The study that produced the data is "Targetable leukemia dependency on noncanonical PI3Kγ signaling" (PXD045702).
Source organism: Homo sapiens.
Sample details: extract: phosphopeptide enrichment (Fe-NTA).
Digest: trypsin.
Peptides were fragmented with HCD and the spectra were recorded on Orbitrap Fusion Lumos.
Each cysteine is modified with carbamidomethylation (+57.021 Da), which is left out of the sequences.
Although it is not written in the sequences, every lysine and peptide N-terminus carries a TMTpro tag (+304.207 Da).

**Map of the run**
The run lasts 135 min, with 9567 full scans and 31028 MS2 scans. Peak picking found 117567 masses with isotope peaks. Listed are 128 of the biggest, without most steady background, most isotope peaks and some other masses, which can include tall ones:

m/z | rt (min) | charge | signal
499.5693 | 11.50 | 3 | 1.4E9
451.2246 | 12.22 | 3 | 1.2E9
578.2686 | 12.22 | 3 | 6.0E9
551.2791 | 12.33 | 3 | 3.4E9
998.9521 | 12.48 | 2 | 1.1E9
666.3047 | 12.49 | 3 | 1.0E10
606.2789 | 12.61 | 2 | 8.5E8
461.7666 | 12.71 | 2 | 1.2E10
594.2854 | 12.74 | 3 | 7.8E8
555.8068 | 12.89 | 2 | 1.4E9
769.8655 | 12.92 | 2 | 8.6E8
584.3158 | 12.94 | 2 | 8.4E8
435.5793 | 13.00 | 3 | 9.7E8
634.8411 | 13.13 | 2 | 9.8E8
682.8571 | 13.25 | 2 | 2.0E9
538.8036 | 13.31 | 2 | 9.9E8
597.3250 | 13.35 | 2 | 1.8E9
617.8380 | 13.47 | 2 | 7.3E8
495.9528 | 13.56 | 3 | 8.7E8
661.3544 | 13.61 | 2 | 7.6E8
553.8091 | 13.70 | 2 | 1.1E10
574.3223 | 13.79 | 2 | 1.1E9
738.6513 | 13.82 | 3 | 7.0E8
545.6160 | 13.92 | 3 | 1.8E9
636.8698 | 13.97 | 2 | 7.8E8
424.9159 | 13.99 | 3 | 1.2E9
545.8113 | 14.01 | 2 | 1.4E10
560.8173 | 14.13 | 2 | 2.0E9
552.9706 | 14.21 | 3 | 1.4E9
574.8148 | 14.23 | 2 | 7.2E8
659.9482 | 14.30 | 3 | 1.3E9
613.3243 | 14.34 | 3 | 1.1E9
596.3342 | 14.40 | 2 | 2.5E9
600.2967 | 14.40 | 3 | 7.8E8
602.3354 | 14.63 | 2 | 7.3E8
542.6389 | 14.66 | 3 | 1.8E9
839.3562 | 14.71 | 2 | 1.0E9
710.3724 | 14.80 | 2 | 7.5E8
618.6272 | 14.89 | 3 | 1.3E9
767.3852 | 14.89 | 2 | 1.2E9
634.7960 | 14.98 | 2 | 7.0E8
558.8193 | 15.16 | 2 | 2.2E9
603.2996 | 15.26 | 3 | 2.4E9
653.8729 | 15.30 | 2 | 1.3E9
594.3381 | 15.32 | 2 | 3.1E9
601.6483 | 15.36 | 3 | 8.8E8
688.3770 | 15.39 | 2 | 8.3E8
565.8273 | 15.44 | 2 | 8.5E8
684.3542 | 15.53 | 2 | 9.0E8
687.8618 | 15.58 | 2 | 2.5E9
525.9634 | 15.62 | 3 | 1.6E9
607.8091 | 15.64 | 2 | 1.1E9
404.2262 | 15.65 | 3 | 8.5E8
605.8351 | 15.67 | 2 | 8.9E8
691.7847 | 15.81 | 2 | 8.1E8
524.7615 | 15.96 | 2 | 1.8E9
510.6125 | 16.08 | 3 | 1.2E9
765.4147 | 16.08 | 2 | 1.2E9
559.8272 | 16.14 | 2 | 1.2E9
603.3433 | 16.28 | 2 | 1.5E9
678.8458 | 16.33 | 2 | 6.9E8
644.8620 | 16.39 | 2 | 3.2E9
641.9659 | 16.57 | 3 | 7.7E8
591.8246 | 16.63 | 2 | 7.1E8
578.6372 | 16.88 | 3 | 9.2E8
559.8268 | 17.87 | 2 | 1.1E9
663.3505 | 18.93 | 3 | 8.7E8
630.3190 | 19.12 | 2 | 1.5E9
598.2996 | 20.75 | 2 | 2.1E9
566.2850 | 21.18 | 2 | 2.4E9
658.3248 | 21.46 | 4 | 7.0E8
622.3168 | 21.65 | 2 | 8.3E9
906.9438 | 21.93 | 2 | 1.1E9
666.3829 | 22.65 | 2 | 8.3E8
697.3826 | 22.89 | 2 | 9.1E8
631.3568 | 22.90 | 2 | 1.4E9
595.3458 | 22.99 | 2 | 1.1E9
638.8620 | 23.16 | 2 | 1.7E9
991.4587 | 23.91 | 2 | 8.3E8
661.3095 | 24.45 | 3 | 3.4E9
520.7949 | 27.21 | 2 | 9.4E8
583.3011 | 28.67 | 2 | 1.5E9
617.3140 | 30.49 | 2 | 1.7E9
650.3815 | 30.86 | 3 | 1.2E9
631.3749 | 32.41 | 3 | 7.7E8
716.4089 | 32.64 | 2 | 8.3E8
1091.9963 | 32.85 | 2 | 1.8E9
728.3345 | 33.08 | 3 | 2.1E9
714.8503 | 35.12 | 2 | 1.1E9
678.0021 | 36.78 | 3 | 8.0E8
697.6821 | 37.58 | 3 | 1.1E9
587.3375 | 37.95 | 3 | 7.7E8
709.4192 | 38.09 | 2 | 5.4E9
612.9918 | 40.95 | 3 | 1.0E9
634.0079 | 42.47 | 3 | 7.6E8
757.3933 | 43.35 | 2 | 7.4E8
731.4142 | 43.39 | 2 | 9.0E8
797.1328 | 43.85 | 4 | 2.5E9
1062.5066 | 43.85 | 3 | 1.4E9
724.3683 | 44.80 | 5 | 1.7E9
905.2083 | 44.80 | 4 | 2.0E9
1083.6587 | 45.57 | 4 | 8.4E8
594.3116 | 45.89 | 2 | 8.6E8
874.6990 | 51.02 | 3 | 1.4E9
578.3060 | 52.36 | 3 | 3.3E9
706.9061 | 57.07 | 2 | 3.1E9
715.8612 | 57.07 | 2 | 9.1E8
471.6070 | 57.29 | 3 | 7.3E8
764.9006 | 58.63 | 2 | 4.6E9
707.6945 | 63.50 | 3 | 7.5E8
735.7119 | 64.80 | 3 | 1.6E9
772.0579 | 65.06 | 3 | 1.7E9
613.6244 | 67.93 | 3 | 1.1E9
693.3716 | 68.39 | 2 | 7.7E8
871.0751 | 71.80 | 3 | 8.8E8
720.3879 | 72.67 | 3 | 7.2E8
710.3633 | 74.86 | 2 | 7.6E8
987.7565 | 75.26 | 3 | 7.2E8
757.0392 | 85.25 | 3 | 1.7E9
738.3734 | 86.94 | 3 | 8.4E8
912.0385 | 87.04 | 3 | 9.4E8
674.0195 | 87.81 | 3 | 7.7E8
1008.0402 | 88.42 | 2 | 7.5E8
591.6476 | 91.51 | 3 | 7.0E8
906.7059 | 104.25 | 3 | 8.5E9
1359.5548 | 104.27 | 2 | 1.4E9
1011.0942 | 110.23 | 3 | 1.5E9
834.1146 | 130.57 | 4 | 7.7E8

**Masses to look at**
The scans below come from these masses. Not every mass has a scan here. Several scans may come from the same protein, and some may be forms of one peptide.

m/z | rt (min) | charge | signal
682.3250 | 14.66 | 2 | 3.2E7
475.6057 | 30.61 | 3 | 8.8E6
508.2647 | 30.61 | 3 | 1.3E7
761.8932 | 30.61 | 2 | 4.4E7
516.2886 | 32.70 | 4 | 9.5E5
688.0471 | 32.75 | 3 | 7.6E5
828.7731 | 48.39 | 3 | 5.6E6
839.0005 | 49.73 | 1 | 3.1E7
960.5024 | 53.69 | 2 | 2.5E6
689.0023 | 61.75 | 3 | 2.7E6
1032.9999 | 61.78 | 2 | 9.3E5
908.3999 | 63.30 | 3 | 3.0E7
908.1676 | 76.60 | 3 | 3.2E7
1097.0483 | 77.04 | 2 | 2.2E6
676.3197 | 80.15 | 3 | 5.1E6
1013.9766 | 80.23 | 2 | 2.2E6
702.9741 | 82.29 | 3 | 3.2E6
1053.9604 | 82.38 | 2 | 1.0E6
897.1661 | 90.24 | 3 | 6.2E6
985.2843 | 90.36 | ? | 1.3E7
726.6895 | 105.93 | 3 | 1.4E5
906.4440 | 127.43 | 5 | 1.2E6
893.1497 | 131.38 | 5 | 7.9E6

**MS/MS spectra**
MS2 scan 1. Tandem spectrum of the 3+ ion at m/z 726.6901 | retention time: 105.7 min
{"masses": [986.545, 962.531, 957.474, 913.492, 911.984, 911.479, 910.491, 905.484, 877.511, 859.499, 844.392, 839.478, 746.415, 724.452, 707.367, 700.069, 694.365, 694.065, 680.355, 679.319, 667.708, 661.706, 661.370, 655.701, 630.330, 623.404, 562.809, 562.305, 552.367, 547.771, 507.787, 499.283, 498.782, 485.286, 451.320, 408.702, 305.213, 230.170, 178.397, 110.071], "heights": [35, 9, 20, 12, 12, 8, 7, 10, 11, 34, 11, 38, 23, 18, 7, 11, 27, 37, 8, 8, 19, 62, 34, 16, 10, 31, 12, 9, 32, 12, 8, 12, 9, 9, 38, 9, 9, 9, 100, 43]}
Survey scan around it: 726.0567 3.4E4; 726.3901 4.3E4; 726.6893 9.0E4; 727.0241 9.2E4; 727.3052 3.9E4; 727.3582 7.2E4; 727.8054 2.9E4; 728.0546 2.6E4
Explained peaks: y1 at 451.320, y2 at 552.367, y3 at 623.404, y4 at 724.452, y5 at 839.478, y6 at 986.545, y7(2+) at 562.305, b5-H3PO4 at 844.392, b6-H3PO4 at 957.474, b7-H3PO4(2+) at 547.771, H immonium at 110.071, whole tag at 305.213, y7(2+) M+1 at 562.809
Best hit: S(+79.97)VS(+79.97)GFLHFDTATK
Confidence: 99%
Source protein: Nuclear pore complex protein Nup205 (NUP205, Q92621)

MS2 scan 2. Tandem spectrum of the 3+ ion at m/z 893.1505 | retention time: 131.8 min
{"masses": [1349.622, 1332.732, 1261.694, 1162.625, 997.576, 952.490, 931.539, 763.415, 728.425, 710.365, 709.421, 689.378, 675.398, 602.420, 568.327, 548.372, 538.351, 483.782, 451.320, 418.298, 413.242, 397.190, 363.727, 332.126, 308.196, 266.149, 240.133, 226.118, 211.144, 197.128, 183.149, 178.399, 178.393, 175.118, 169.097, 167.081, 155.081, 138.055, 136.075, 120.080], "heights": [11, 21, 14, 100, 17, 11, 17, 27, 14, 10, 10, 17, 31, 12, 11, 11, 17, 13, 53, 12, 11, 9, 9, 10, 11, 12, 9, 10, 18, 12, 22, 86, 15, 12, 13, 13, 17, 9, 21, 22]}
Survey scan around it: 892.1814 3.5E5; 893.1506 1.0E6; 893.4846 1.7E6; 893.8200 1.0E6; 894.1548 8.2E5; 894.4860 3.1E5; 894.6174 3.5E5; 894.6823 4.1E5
Explained peaks: y1 at 175.118, y6 at 710.365, y8 at 952.490, y10 at 1162.625, y11 at 1261.694, y12 at 1332.732, b1 at 418.298, b4-H3PO4 at 675.398, internal-PPA at 266.149, F immonium at 120.080
Best hit: LSTS(+79.97)PPPPAIAVPLLEMGFSLR
Confidence: 70%
Other contenders: LS(+79.97)TSPPPPAIAVPLLEMGFSLR [10%]; LST(+79.97)SPPPPAIAVPLLEMGFSLR [10%]
Localization is not certain.
Source protein: Probable E3 ubiquitin-protein ligase HERC1 (HERC1, Q15751)

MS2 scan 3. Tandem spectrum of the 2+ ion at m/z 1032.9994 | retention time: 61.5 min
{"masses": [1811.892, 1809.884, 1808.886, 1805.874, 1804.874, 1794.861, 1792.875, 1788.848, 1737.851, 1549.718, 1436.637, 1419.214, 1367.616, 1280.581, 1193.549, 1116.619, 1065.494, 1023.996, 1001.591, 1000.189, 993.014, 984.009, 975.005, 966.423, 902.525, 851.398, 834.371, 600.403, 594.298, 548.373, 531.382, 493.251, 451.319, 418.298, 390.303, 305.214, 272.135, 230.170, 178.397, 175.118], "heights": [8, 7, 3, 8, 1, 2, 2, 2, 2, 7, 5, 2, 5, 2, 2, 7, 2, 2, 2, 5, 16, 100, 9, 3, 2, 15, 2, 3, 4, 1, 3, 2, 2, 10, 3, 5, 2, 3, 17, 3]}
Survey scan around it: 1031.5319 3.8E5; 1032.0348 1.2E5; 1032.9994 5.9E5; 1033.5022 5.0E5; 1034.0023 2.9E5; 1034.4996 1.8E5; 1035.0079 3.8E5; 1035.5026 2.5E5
Explained peaks: y1 at 175.118, y4 at 493.251, y5 at 594.298, y7 at 851.398, y8 at 966.423, y9 at 1065.494, y10 at 1193.549, y11 at 1280.581, y12 at 1367.616, b1 at 418.298, b2 at 531.382, y2-NH3 at 272.135, y7-NH3 at 834.371, y13-H3PO4 at 1436.637, y14-H3PO4 at 1549.718, b3-H3PO4 at 600.403, b6-H3PO4 at 902.525, b7-H3PO4 at 1001.591, b8-H3PO4 at 1116.619, a1 at 390.303, p-H3PO4(2+) at 984.009, p-H2O(2+) at 1023.996, whole tag at 305.214
Best hit: LIS(+79.97)SSQVDQETGFNR
Confidence: 98%
Source protein: E3 ubiquitin-protein ligase Praja-2 (PJA2, O43164)

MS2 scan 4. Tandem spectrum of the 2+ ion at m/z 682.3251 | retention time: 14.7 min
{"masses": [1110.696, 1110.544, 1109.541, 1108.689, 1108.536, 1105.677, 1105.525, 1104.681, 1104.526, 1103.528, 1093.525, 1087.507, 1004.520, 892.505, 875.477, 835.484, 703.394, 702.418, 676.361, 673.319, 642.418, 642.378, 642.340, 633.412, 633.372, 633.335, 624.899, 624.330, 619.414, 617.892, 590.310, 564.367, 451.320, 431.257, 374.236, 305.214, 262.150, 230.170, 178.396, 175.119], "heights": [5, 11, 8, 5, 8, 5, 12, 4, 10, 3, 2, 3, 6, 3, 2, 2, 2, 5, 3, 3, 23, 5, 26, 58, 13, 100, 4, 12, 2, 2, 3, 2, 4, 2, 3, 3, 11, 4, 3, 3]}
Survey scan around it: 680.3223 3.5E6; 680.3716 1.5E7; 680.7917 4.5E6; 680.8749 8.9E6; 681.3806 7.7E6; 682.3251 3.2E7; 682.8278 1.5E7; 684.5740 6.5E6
Explained peaks: y1 at 175.119, y2 at 262.150, y6 at 676.361, b3-H3PO4 at 590.310, b4-H3PO4 at 703.394, b6-H3PO4 at 875.477, b7-H3PO4 at 1004.520, p-H3PO4(2+) at 633.335, p-H2O(2+) at 673.319, whole tag at 305.214
Best hit: S(+79.97)ESLTAESR
Confidence: 85%
Other contenders: SES(+79.97)LTAESR [15%]
Localization is not certain.
Source protein: Probable E3 ubiquitin-protein ligase HERC1 (HERC1, Q15751)

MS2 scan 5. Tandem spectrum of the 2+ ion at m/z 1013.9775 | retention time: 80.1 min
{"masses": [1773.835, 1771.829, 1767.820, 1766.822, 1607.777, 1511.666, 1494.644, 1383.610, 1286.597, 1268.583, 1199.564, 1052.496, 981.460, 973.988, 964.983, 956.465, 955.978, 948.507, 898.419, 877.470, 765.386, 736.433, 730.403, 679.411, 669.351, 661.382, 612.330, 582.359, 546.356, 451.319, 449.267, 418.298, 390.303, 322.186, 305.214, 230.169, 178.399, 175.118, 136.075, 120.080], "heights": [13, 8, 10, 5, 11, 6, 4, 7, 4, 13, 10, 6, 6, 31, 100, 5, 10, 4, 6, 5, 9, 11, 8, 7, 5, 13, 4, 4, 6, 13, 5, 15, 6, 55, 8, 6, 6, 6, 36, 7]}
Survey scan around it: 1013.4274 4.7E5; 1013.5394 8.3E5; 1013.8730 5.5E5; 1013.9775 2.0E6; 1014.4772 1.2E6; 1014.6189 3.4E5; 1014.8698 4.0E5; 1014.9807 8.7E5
Explained peaks: y1 at 175.118, y2 at 322.186, y6 at 765.386, y8 at 981.460, y9 at 1052.496, y10 at 1199.564, b1 at 418.298, b2 at 546.356, b3 at 661.382, y11-H3PO4 at 1268.583, y12-H3PO4 at 1383.610, y13-H3PO4 at 1511.666, b4-H3PO4 at 730.403, b5-H3PO4 at 877.470, b6-H3PO4 at 948.507, b12-H3PO4 at 1607.777, a1 at 390.303, p-H3PO4(2+) at 964.983, F immonium at 120.080, whole tag at 305.214
Best hit: LQDS(+79.97)FASETNLDFR
Confidence: 99%
Source protein: Nuclear pore complex protein Nup205 (NUP205, Q92621)

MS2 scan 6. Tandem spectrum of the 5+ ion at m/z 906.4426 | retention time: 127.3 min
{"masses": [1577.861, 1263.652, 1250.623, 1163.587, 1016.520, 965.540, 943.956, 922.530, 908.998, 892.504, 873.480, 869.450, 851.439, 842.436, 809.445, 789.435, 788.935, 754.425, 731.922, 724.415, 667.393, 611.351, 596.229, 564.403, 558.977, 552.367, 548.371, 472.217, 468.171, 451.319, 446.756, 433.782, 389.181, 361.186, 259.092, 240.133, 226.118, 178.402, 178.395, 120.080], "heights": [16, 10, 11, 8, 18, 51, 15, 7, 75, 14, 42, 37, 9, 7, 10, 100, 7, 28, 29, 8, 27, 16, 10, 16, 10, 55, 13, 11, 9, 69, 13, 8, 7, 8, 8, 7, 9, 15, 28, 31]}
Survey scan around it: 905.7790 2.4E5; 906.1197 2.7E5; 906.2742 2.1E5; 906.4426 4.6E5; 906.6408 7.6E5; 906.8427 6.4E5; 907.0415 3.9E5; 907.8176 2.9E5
Explained peaks: y1 at 451.319, y2 at 552.367, y3 at 667.393, y4 at 754.425, y5 at 869.450, y6 at 1016.520, y7 at 1163.587, y8 at 1250.623, y14(2+) at 943.956, b2(2+) at 433.782, b5(2+) at 611.351, b7(2+) at 731.922, b8 at 1577.861, b8(2+) at 789.435, b10(2+) at 873.480, b11(2+) at 908.998, b12(2+) at 965.540, y5-H2O at 851.439, internal-QP at 226.118, internal-PAA at 240.133, internal-EE at 259.092, internal-PSGF at 389.181, F immonium at 120.080
Best hit: EKPEEIQDPAALTS(+79.97)DAEQPSGFTFSFFDSDTK via the M+1 peak
Confidence: 65%
Other contenders: EKPEEIQDPAALT(+79.97)SDAEQPSGFTFSFFDSDTK via the M+1 peak [15%]; EKPEEIQDPAALTSDAEQPS(+79.97)GFTFSFFDSDTK via the M+1 peak [10%]; EKPEEIQDPAALT(+79.97)SDAEQ(+0.98)PSGFTFSFFDSDTK [5%]
Source protein: Nucleolar protein 8 (NOL8, Q76FK4)

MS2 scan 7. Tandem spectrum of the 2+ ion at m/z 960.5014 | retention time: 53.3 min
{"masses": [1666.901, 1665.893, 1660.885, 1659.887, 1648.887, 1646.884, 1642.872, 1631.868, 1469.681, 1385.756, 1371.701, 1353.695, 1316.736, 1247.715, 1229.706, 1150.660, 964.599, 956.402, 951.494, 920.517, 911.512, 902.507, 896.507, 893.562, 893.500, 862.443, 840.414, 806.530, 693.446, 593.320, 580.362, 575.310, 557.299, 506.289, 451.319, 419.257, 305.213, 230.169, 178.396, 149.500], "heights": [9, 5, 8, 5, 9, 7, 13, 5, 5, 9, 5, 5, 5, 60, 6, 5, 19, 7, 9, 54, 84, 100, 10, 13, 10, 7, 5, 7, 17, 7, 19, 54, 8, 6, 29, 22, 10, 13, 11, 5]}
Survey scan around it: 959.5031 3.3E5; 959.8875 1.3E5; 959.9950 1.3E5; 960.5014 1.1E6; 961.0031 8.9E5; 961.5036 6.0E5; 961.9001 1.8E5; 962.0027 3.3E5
Explained peaks: y1 at 451.319, y2 at 580.362, y3 at 693.446, y4 at 806.530, y5 at 893.562, y6 at 964.599, y8 at 1150.660, y9 at 1247.715, b1 at 419.257, b2 at 506.289, b6 at 956.402, b11 at 1469.681, y9-H2O at 1229.706, y10-H3PO4 at 1316.736, b3-H3PO4 at 575.310, b11-H3PO4 at 1371.701, p-H3PO4(2+) at 911.512, p-H2O(2+) at 951.494, whole tag at 305.213
Best hit: NSS(+79.97)PGEASLLEK
Confidence: 99%
Source protein: Nucleolar protein 8 (NOL8, Q76FK4)

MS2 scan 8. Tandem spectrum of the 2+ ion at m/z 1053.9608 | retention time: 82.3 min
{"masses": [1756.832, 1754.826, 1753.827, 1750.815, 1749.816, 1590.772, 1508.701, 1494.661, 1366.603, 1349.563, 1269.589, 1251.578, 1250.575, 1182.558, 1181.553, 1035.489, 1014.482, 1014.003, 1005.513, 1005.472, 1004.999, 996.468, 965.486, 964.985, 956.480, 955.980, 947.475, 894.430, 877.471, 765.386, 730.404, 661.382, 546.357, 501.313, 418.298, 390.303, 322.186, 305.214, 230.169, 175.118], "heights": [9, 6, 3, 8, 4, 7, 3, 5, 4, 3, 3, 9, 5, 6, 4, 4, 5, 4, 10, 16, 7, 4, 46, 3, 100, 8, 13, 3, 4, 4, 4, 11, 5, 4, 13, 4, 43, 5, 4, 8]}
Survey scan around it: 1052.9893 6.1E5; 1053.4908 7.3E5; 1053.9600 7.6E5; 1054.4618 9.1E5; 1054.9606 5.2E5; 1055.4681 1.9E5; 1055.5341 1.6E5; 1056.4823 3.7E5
Against scan 5, this peptide measures about 79.97 Da heavier. Shared peaks include scan 5's b1, b2, b3, y1, y2 and y6.
Explained peaks: y1 at 175.118, y2 at 322.186, y6 at 765.386, y7 at 894.430, b1 at 418.298, b2 at 546.357, b3 at 661.382, y10-H3PO4 at 1181.553, b4-H3PO4 at 730.404, b5-H3PO4 at 877.471, a1 at 390.303, whole tag at 305.214, y10-H3PO4 M+1 at 1182.558
Best hit: LQDS(+79.97)FAS(+79.97)ETNLDFR
Confidence: 99%
Source protein: Nuclear pore complex protein Nup205 (NUP205, Q92621)

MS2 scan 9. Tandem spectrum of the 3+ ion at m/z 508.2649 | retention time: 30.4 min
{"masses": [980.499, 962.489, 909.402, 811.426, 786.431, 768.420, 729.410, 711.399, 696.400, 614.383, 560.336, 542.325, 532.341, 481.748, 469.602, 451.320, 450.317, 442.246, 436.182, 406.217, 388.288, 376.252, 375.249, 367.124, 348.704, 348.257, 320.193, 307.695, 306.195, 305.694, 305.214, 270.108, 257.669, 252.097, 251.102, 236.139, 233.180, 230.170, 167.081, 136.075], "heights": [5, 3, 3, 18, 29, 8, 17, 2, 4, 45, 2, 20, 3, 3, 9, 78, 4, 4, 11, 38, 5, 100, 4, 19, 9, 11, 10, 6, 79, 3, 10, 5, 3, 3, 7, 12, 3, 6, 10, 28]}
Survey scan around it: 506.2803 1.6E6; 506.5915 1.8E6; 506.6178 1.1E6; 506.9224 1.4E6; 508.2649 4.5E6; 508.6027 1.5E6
Explained peaks: y1 at 451.320, y2 at 614.383, y2(2+) at 307.695, y3 at 729.410, y4 at 786.431, y5(2+) at 442.246, b1 at 376.252, b6 at 909.402, y3-H2O at 711.399, y4-H2O at 768.420, b3-H3PO4 at 542.325, b5-H3PO4 at 696.400, b6-H3PO4 at 811.426, a1 at 348.257, internal-PGD at 270.108, Y immonium at 136.075, whole tag at 305.214
Best hit: APS(+79.97)PGDYK
Confidence: 99%
Source protein: Protein AF-17 (MLLT6, P55198)

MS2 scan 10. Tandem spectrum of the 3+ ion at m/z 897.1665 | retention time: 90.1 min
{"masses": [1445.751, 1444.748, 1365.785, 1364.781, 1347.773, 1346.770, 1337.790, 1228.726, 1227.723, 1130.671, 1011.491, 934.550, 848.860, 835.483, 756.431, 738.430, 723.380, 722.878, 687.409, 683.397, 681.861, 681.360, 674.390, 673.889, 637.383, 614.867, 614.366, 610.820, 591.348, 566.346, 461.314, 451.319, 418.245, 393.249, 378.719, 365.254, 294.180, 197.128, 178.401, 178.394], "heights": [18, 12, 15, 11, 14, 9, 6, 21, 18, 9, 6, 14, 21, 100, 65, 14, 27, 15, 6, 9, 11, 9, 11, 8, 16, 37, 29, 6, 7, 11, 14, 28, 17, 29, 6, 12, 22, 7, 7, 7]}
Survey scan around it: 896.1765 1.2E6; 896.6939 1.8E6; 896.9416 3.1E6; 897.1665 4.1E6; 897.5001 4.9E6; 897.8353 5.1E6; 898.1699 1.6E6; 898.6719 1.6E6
Explained peaks: y1 at 451.319, y2 at 566.346, y3 at 637.383, y4 at 738.430, y5 at 835.483, y5(2+) at 418.245, y6 at 934.550, y8 at 1130.671, y9 at 1227.723, y9(2+) at 614.366, b1 at 461.314, b3 at 687.409, b9(2+) at 681.360, b4-H3PO4 at 756.431, b4-H3PO4(2+) at 378.719, b10-H3PO4 at 1364.781, b10-H2O at 1444.748, b10-H2O(2+) at 722.878, internal-PV at 197.128, internal-PPV at 294.180, internal-PPVV at 393.249, internal-PPVVPT at 591.348, y9(2+) M+1 at 614.867, b9(2+) M+1 at 681.861, y9 M+1 at 1228.726, b10-H3PO4 M+1 at 1365.785, b10-H2O M+1 at 1445.751
Best hit: RPES(+79.97)PPSILTPPVVPTADK
Confidence: 98%
Source protein: Protein AF-17 (MLLT6, P55198)

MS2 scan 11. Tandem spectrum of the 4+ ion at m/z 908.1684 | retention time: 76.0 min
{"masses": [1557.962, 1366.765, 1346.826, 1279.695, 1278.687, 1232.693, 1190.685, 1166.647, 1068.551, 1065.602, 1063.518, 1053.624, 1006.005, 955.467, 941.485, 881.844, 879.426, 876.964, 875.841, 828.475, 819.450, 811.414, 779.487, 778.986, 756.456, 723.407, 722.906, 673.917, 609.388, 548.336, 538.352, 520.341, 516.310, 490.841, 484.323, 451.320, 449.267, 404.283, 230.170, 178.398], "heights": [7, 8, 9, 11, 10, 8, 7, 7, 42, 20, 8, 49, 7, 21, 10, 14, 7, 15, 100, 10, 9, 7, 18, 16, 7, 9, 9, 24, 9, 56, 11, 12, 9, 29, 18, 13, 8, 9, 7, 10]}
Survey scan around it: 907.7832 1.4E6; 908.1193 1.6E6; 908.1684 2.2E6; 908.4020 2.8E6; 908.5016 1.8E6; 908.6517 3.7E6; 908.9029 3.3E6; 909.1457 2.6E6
Explained peaks: no assignments
Best hit: no reliable match

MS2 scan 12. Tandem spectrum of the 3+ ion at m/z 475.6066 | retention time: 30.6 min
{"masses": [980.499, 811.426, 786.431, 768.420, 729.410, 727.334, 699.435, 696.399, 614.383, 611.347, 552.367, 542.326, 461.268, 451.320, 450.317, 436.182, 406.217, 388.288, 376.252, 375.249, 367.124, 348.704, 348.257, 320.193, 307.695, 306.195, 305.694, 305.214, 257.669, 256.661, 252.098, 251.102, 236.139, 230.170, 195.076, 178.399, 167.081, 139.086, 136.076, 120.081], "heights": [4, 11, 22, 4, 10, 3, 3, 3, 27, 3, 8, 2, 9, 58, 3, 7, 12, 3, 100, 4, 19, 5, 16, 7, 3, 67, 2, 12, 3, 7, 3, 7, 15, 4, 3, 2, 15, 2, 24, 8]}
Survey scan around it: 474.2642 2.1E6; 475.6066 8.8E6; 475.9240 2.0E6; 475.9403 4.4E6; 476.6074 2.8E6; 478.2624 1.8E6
Against scan 9, the neutral mass is about 97.97 Da lighter. Recurring here: that scan's b1, y1, y2, y2(2+), y3 and y4. Moved by the same mass: that scan's b6 to 811.426.
Explained peaks: y1 at 451.320, y2 at 614.383, y2(2+) at 307.695, y3 at 729.410, y4 at 786.431, b1 at 376.252, b3 at 542.326, b5 at 696.399, b6 at 811.426, y4-H2O at 768.420, a1 at 348.257, internal-PS(-18.01)-CO at 139.086, internal-PS(-18.01) at 167.081, internal-PS(-18.01)PGD at 436.182, Y immonium at 136.076, whole tag at 305.214
Best hit: APS(-18.01)PGDYK
Confidence: 85%
Other contenders: anything else [15%]
Source protein: Protein AF-17 (MLLT6, P55198)

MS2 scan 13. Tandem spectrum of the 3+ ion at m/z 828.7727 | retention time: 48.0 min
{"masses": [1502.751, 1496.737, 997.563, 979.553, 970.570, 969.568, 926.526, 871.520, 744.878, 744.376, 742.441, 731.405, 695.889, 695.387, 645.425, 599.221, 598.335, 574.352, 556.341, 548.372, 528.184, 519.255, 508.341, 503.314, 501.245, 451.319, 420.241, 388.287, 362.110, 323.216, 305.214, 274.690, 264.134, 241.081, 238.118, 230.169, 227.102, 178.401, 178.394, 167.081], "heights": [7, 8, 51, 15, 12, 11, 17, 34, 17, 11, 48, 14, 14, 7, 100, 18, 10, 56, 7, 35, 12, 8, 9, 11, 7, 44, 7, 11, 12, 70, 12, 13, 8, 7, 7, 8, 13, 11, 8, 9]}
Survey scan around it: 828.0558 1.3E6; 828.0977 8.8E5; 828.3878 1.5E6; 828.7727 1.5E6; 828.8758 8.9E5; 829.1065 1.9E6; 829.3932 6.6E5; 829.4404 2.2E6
Explained peaks: y1 at 451.319, y2 at 548.372, y2(2+) at 274.690, y3 at 645.425, y3(2+) at 323.216, y5 at 871.520, y11(2+) at 744.376, b2 at 503.314, b3 at 574.352, b5 at 742.441, b7 at 926.526, b8 at 997.563, y9-H3PO4(2+) at 598.335, y11-H3PO4(2+) at 695.387, b3-H2O at 556.341, b8-H2O at 979.553, a8 at 969.568, internal-PE at 227.102, internal-PPS(+79.97) at 362.110, whole tag at 305.214, y11(2+) M+1 at 744.878, a8 M+1 at 970.570
Best hit: PTAPAPSAPPS(+79.97)PSAPEPPK
Confidence: 80%
Other contenders: PTAPAPSAPPSPS(+79.97)APEPPK [20%]
Localization is not certain.
Source protein: Protein AF-17 (MLLT6, P55198)

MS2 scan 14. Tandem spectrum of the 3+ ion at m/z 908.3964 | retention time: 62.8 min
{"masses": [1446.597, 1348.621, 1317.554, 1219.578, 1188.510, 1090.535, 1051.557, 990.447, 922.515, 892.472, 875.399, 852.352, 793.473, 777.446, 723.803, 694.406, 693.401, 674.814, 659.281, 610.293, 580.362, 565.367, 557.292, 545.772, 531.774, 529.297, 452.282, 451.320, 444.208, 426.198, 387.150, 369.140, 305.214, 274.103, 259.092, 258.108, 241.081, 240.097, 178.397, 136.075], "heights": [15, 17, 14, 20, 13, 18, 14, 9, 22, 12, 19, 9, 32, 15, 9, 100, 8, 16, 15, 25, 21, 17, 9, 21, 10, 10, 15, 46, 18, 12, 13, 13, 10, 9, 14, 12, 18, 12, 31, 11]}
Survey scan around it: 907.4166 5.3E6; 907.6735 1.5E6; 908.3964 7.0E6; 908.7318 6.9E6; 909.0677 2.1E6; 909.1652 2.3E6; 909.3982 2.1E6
Explained peaks: y1 at 451.320, y2 at 580.362, y4 at 793.473, y5 at 922.515, y6 at 1051.557, b1 at 452.282, b2 at 565.367, b3 at 694.406, b5 at 990.447, b4-H3PO4 at 777.446, b5-H3PO4 at 892.472, b7-H3PO4 at 1188.510, b8-H3PO4 at 1317.554, b9-H3PO4 at 1446.597, internal-EQ-H2O at 240.097, internal-EE-H2O at 241.081, internal-EQ at 258.108, internal-EE at 259.092, internal-EEQ-H2O at 369.140, internal-EEQ at 387.150, whole tag at 305.214
Best hit: FLET(+79.97)DS(+79.97)EEEQEEVNEK
Confidence: 99%
Source protein: Nucleolar protein 8 (NOL8, Q76FK4)

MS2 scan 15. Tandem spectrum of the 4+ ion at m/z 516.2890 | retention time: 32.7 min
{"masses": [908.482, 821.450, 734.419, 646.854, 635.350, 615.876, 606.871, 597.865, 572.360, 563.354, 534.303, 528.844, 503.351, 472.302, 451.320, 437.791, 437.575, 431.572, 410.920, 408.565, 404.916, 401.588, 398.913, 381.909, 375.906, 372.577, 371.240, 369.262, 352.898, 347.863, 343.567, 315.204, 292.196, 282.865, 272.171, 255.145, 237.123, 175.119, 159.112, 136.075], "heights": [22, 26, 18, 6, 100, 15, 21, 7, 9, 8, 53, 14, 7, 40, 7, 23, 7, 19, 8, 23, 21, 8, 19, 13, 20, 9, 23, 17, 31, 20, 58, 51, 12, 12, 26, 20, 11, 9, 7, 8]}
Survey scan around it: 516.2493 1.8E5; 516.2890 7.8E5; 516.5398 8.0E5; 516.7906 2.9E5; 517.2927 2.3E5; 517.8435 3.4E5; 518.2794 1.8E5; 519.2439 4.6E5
Explained peaks: y1 at 175.119, y2 at 272.171, y3 at 371.240, y4 at 534.303, y5 at 635.350, y6 at 734.419, y7 at 821.450, y8 at 908.482, b1(2+) at 369.262, b2(2+) at 437.791, b2(3+) at 292.196, b3(3+) at 347.863, y2-NH3 at 255.145, b3-H3PO4(2+) at 472.302, b4-H3PO4(2+) at 528.844, b5-H3PO4(2+) at 572.360, b6-H3PO4(2+) at 615.876, Y immonium at 136.075
Best hit: KHS(+79.97)LSSVTYVPR
Confidence: 99%
Source protein: Cysteinyl leukotriene receptor 1 (CYSLTR1, Q9Y271)

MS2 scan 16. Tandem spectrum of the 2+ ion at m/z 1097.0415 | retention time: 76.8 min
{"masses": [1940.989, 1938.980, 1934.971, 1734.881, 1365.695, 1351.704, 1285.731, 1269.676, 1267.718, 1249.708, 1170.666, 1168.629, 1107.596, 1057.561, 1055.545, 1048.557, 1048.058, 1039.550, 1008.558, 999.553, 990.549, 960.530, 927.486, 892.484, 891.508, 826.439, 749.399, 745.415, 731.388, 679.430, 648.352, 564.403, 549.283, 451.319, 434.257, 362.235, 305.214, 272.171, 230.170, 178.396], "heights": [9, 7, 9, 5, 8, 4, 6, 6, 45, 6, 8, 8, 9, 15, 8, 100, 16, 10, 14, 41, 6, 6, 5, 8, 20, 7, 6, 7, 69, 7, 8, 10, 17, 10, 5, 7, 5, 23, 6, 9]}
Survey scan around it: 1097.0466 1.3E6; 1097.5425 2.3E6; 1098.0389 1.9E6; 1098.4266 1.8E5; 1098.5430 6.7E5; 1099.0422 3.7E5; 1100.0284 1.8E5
Explained peaks: y2 at 272.171, b1 at 362.235, b5 at 745.415, b6 at 892.484, b7 at 1055.545, b8 at 1168.629, b9 at 1269.676, y8-H3PO4 at 826.439, y9-H3PO4 at 927.486, p-H3PO4(2+) at 1048.058, whole tag at 305.214
Best hit: GPASQFYITPSTSLS(+79.97)PR
Confidence: 60%
Other contenders: GPASQFYITPS(+79.97)TSLSPR [10%]; GPASQFYITPSTS(+79.97)LSPR [10%]; anything else [20%]
Localization is not certain.
Source protein: YLP motif-containing protein 1 (YLPM1, P49750)

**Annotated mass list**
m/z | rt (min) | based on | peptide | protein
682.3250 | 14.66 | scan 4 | S(+79.97)ESLTAESR (site uncertain) | HERC1
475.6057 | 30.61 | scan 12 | APS(-18.01)PGDYK | MLLT6
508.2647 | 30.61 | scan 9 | APS(+79.97)PGDYK | MLLT6
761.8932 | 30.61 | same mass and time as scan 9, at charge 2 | APS(+79.97)PGDYK | MLLT6
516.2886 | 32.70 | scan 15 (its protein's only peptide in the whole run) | KHS(+79.97)LSSVTYVPR | CYSLTR1 (rests on one peptide)
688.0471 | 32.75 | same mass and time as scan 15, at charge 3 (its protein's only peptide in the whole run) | KHS(+79.97)LSSVTYVPR | CYSLTR1 (rests on one peptide)
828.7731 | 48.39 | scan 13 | PTAPAPSAPPS(+79.97)PSAPEPPK (site uncertain) | MLLT6
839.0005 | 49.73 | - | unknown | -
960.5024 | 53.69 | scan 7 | NSS(+79.97)PGEASLLEK | NOL8
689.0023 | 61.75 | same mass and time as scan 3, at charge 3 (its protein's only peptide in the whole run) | LIS(+79.97)SSQVDQETGFNR | PJA2 (rests on one peptide)
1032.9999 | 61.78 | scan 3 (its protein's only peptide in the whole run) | LIS(+79.97)SSQVDQETGFNR | PJA2 (rests on one peptide)
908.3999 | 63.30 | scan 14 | FLET(+79.97)DS(+79.97)EEEQEEVNEK | NOL8
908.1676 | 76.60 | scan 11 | unknown | -
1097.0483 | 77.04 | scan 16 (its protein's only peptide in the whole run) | GPASQFYITPSTSLS(+79.97)PR (site uncertain) | YLPM1 (rests on one peptide)
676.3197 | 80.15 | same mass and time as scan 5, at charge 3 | LQDS(+79.97)FASETNLDFR | NUP205
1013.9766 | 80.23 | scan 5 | LQDS(+79.97)FASETNLDFR | NUP205
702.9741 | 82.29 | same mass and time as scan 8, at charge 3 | LQDS(+79.97)FAS(+79.97)ETNLDFR | NUP205
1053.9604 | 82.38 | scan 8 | LQDS(+79.97)FAS(+79.97)ETNLDFR | NUP205
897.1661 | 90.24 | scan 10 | RPES(+79.97)PPSILTPPVVPTADK | MLLT6
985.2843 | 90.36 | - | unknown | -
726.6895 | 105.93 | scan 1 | S(+79.97)VS(+79.97)GFLHFDTATK | NUP205
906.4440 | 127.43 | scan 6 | EKPEEIQDPAALTS(+79.97)DAEQPSGFTFSFFDSDTK via the M+1 peak (modification uncertain) | NOL8
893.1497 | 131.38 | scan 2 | LSTS(+79.97)PPPPAIAVPLLEMGFSLR (site uncertain) | HERC1

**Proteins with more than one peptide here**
- Scans 1, 5 and 8: 2 peptides of Nuclear pore complex protein Nup205 (NUP205, Q92621). These scans cover residues 1165-1177 and 1936-1949 of its 2012 residues.
- Scans 2 and 4: 2 peptides of Probable E3 ubiquitin-protein ligase HERC1 (HERC1, Q15751). These scans cover residues 1489-1497 and 2744-2765 of its 4861 residues.
- Scans 6, 7 and 14: 3 peptides of Nucleolar protein 8 (NOL8, Q76FK4). These scans cover residues 885-900, 1023-1054 and 1097-1108 of its 1167 residues.
- Scans 9, 10, 12 and 13: 3 peptides of Protein AF-17 (MLLT6, P55198). These scans cover residues 255-273, 372-390 and 421-428 of its 1093 residues.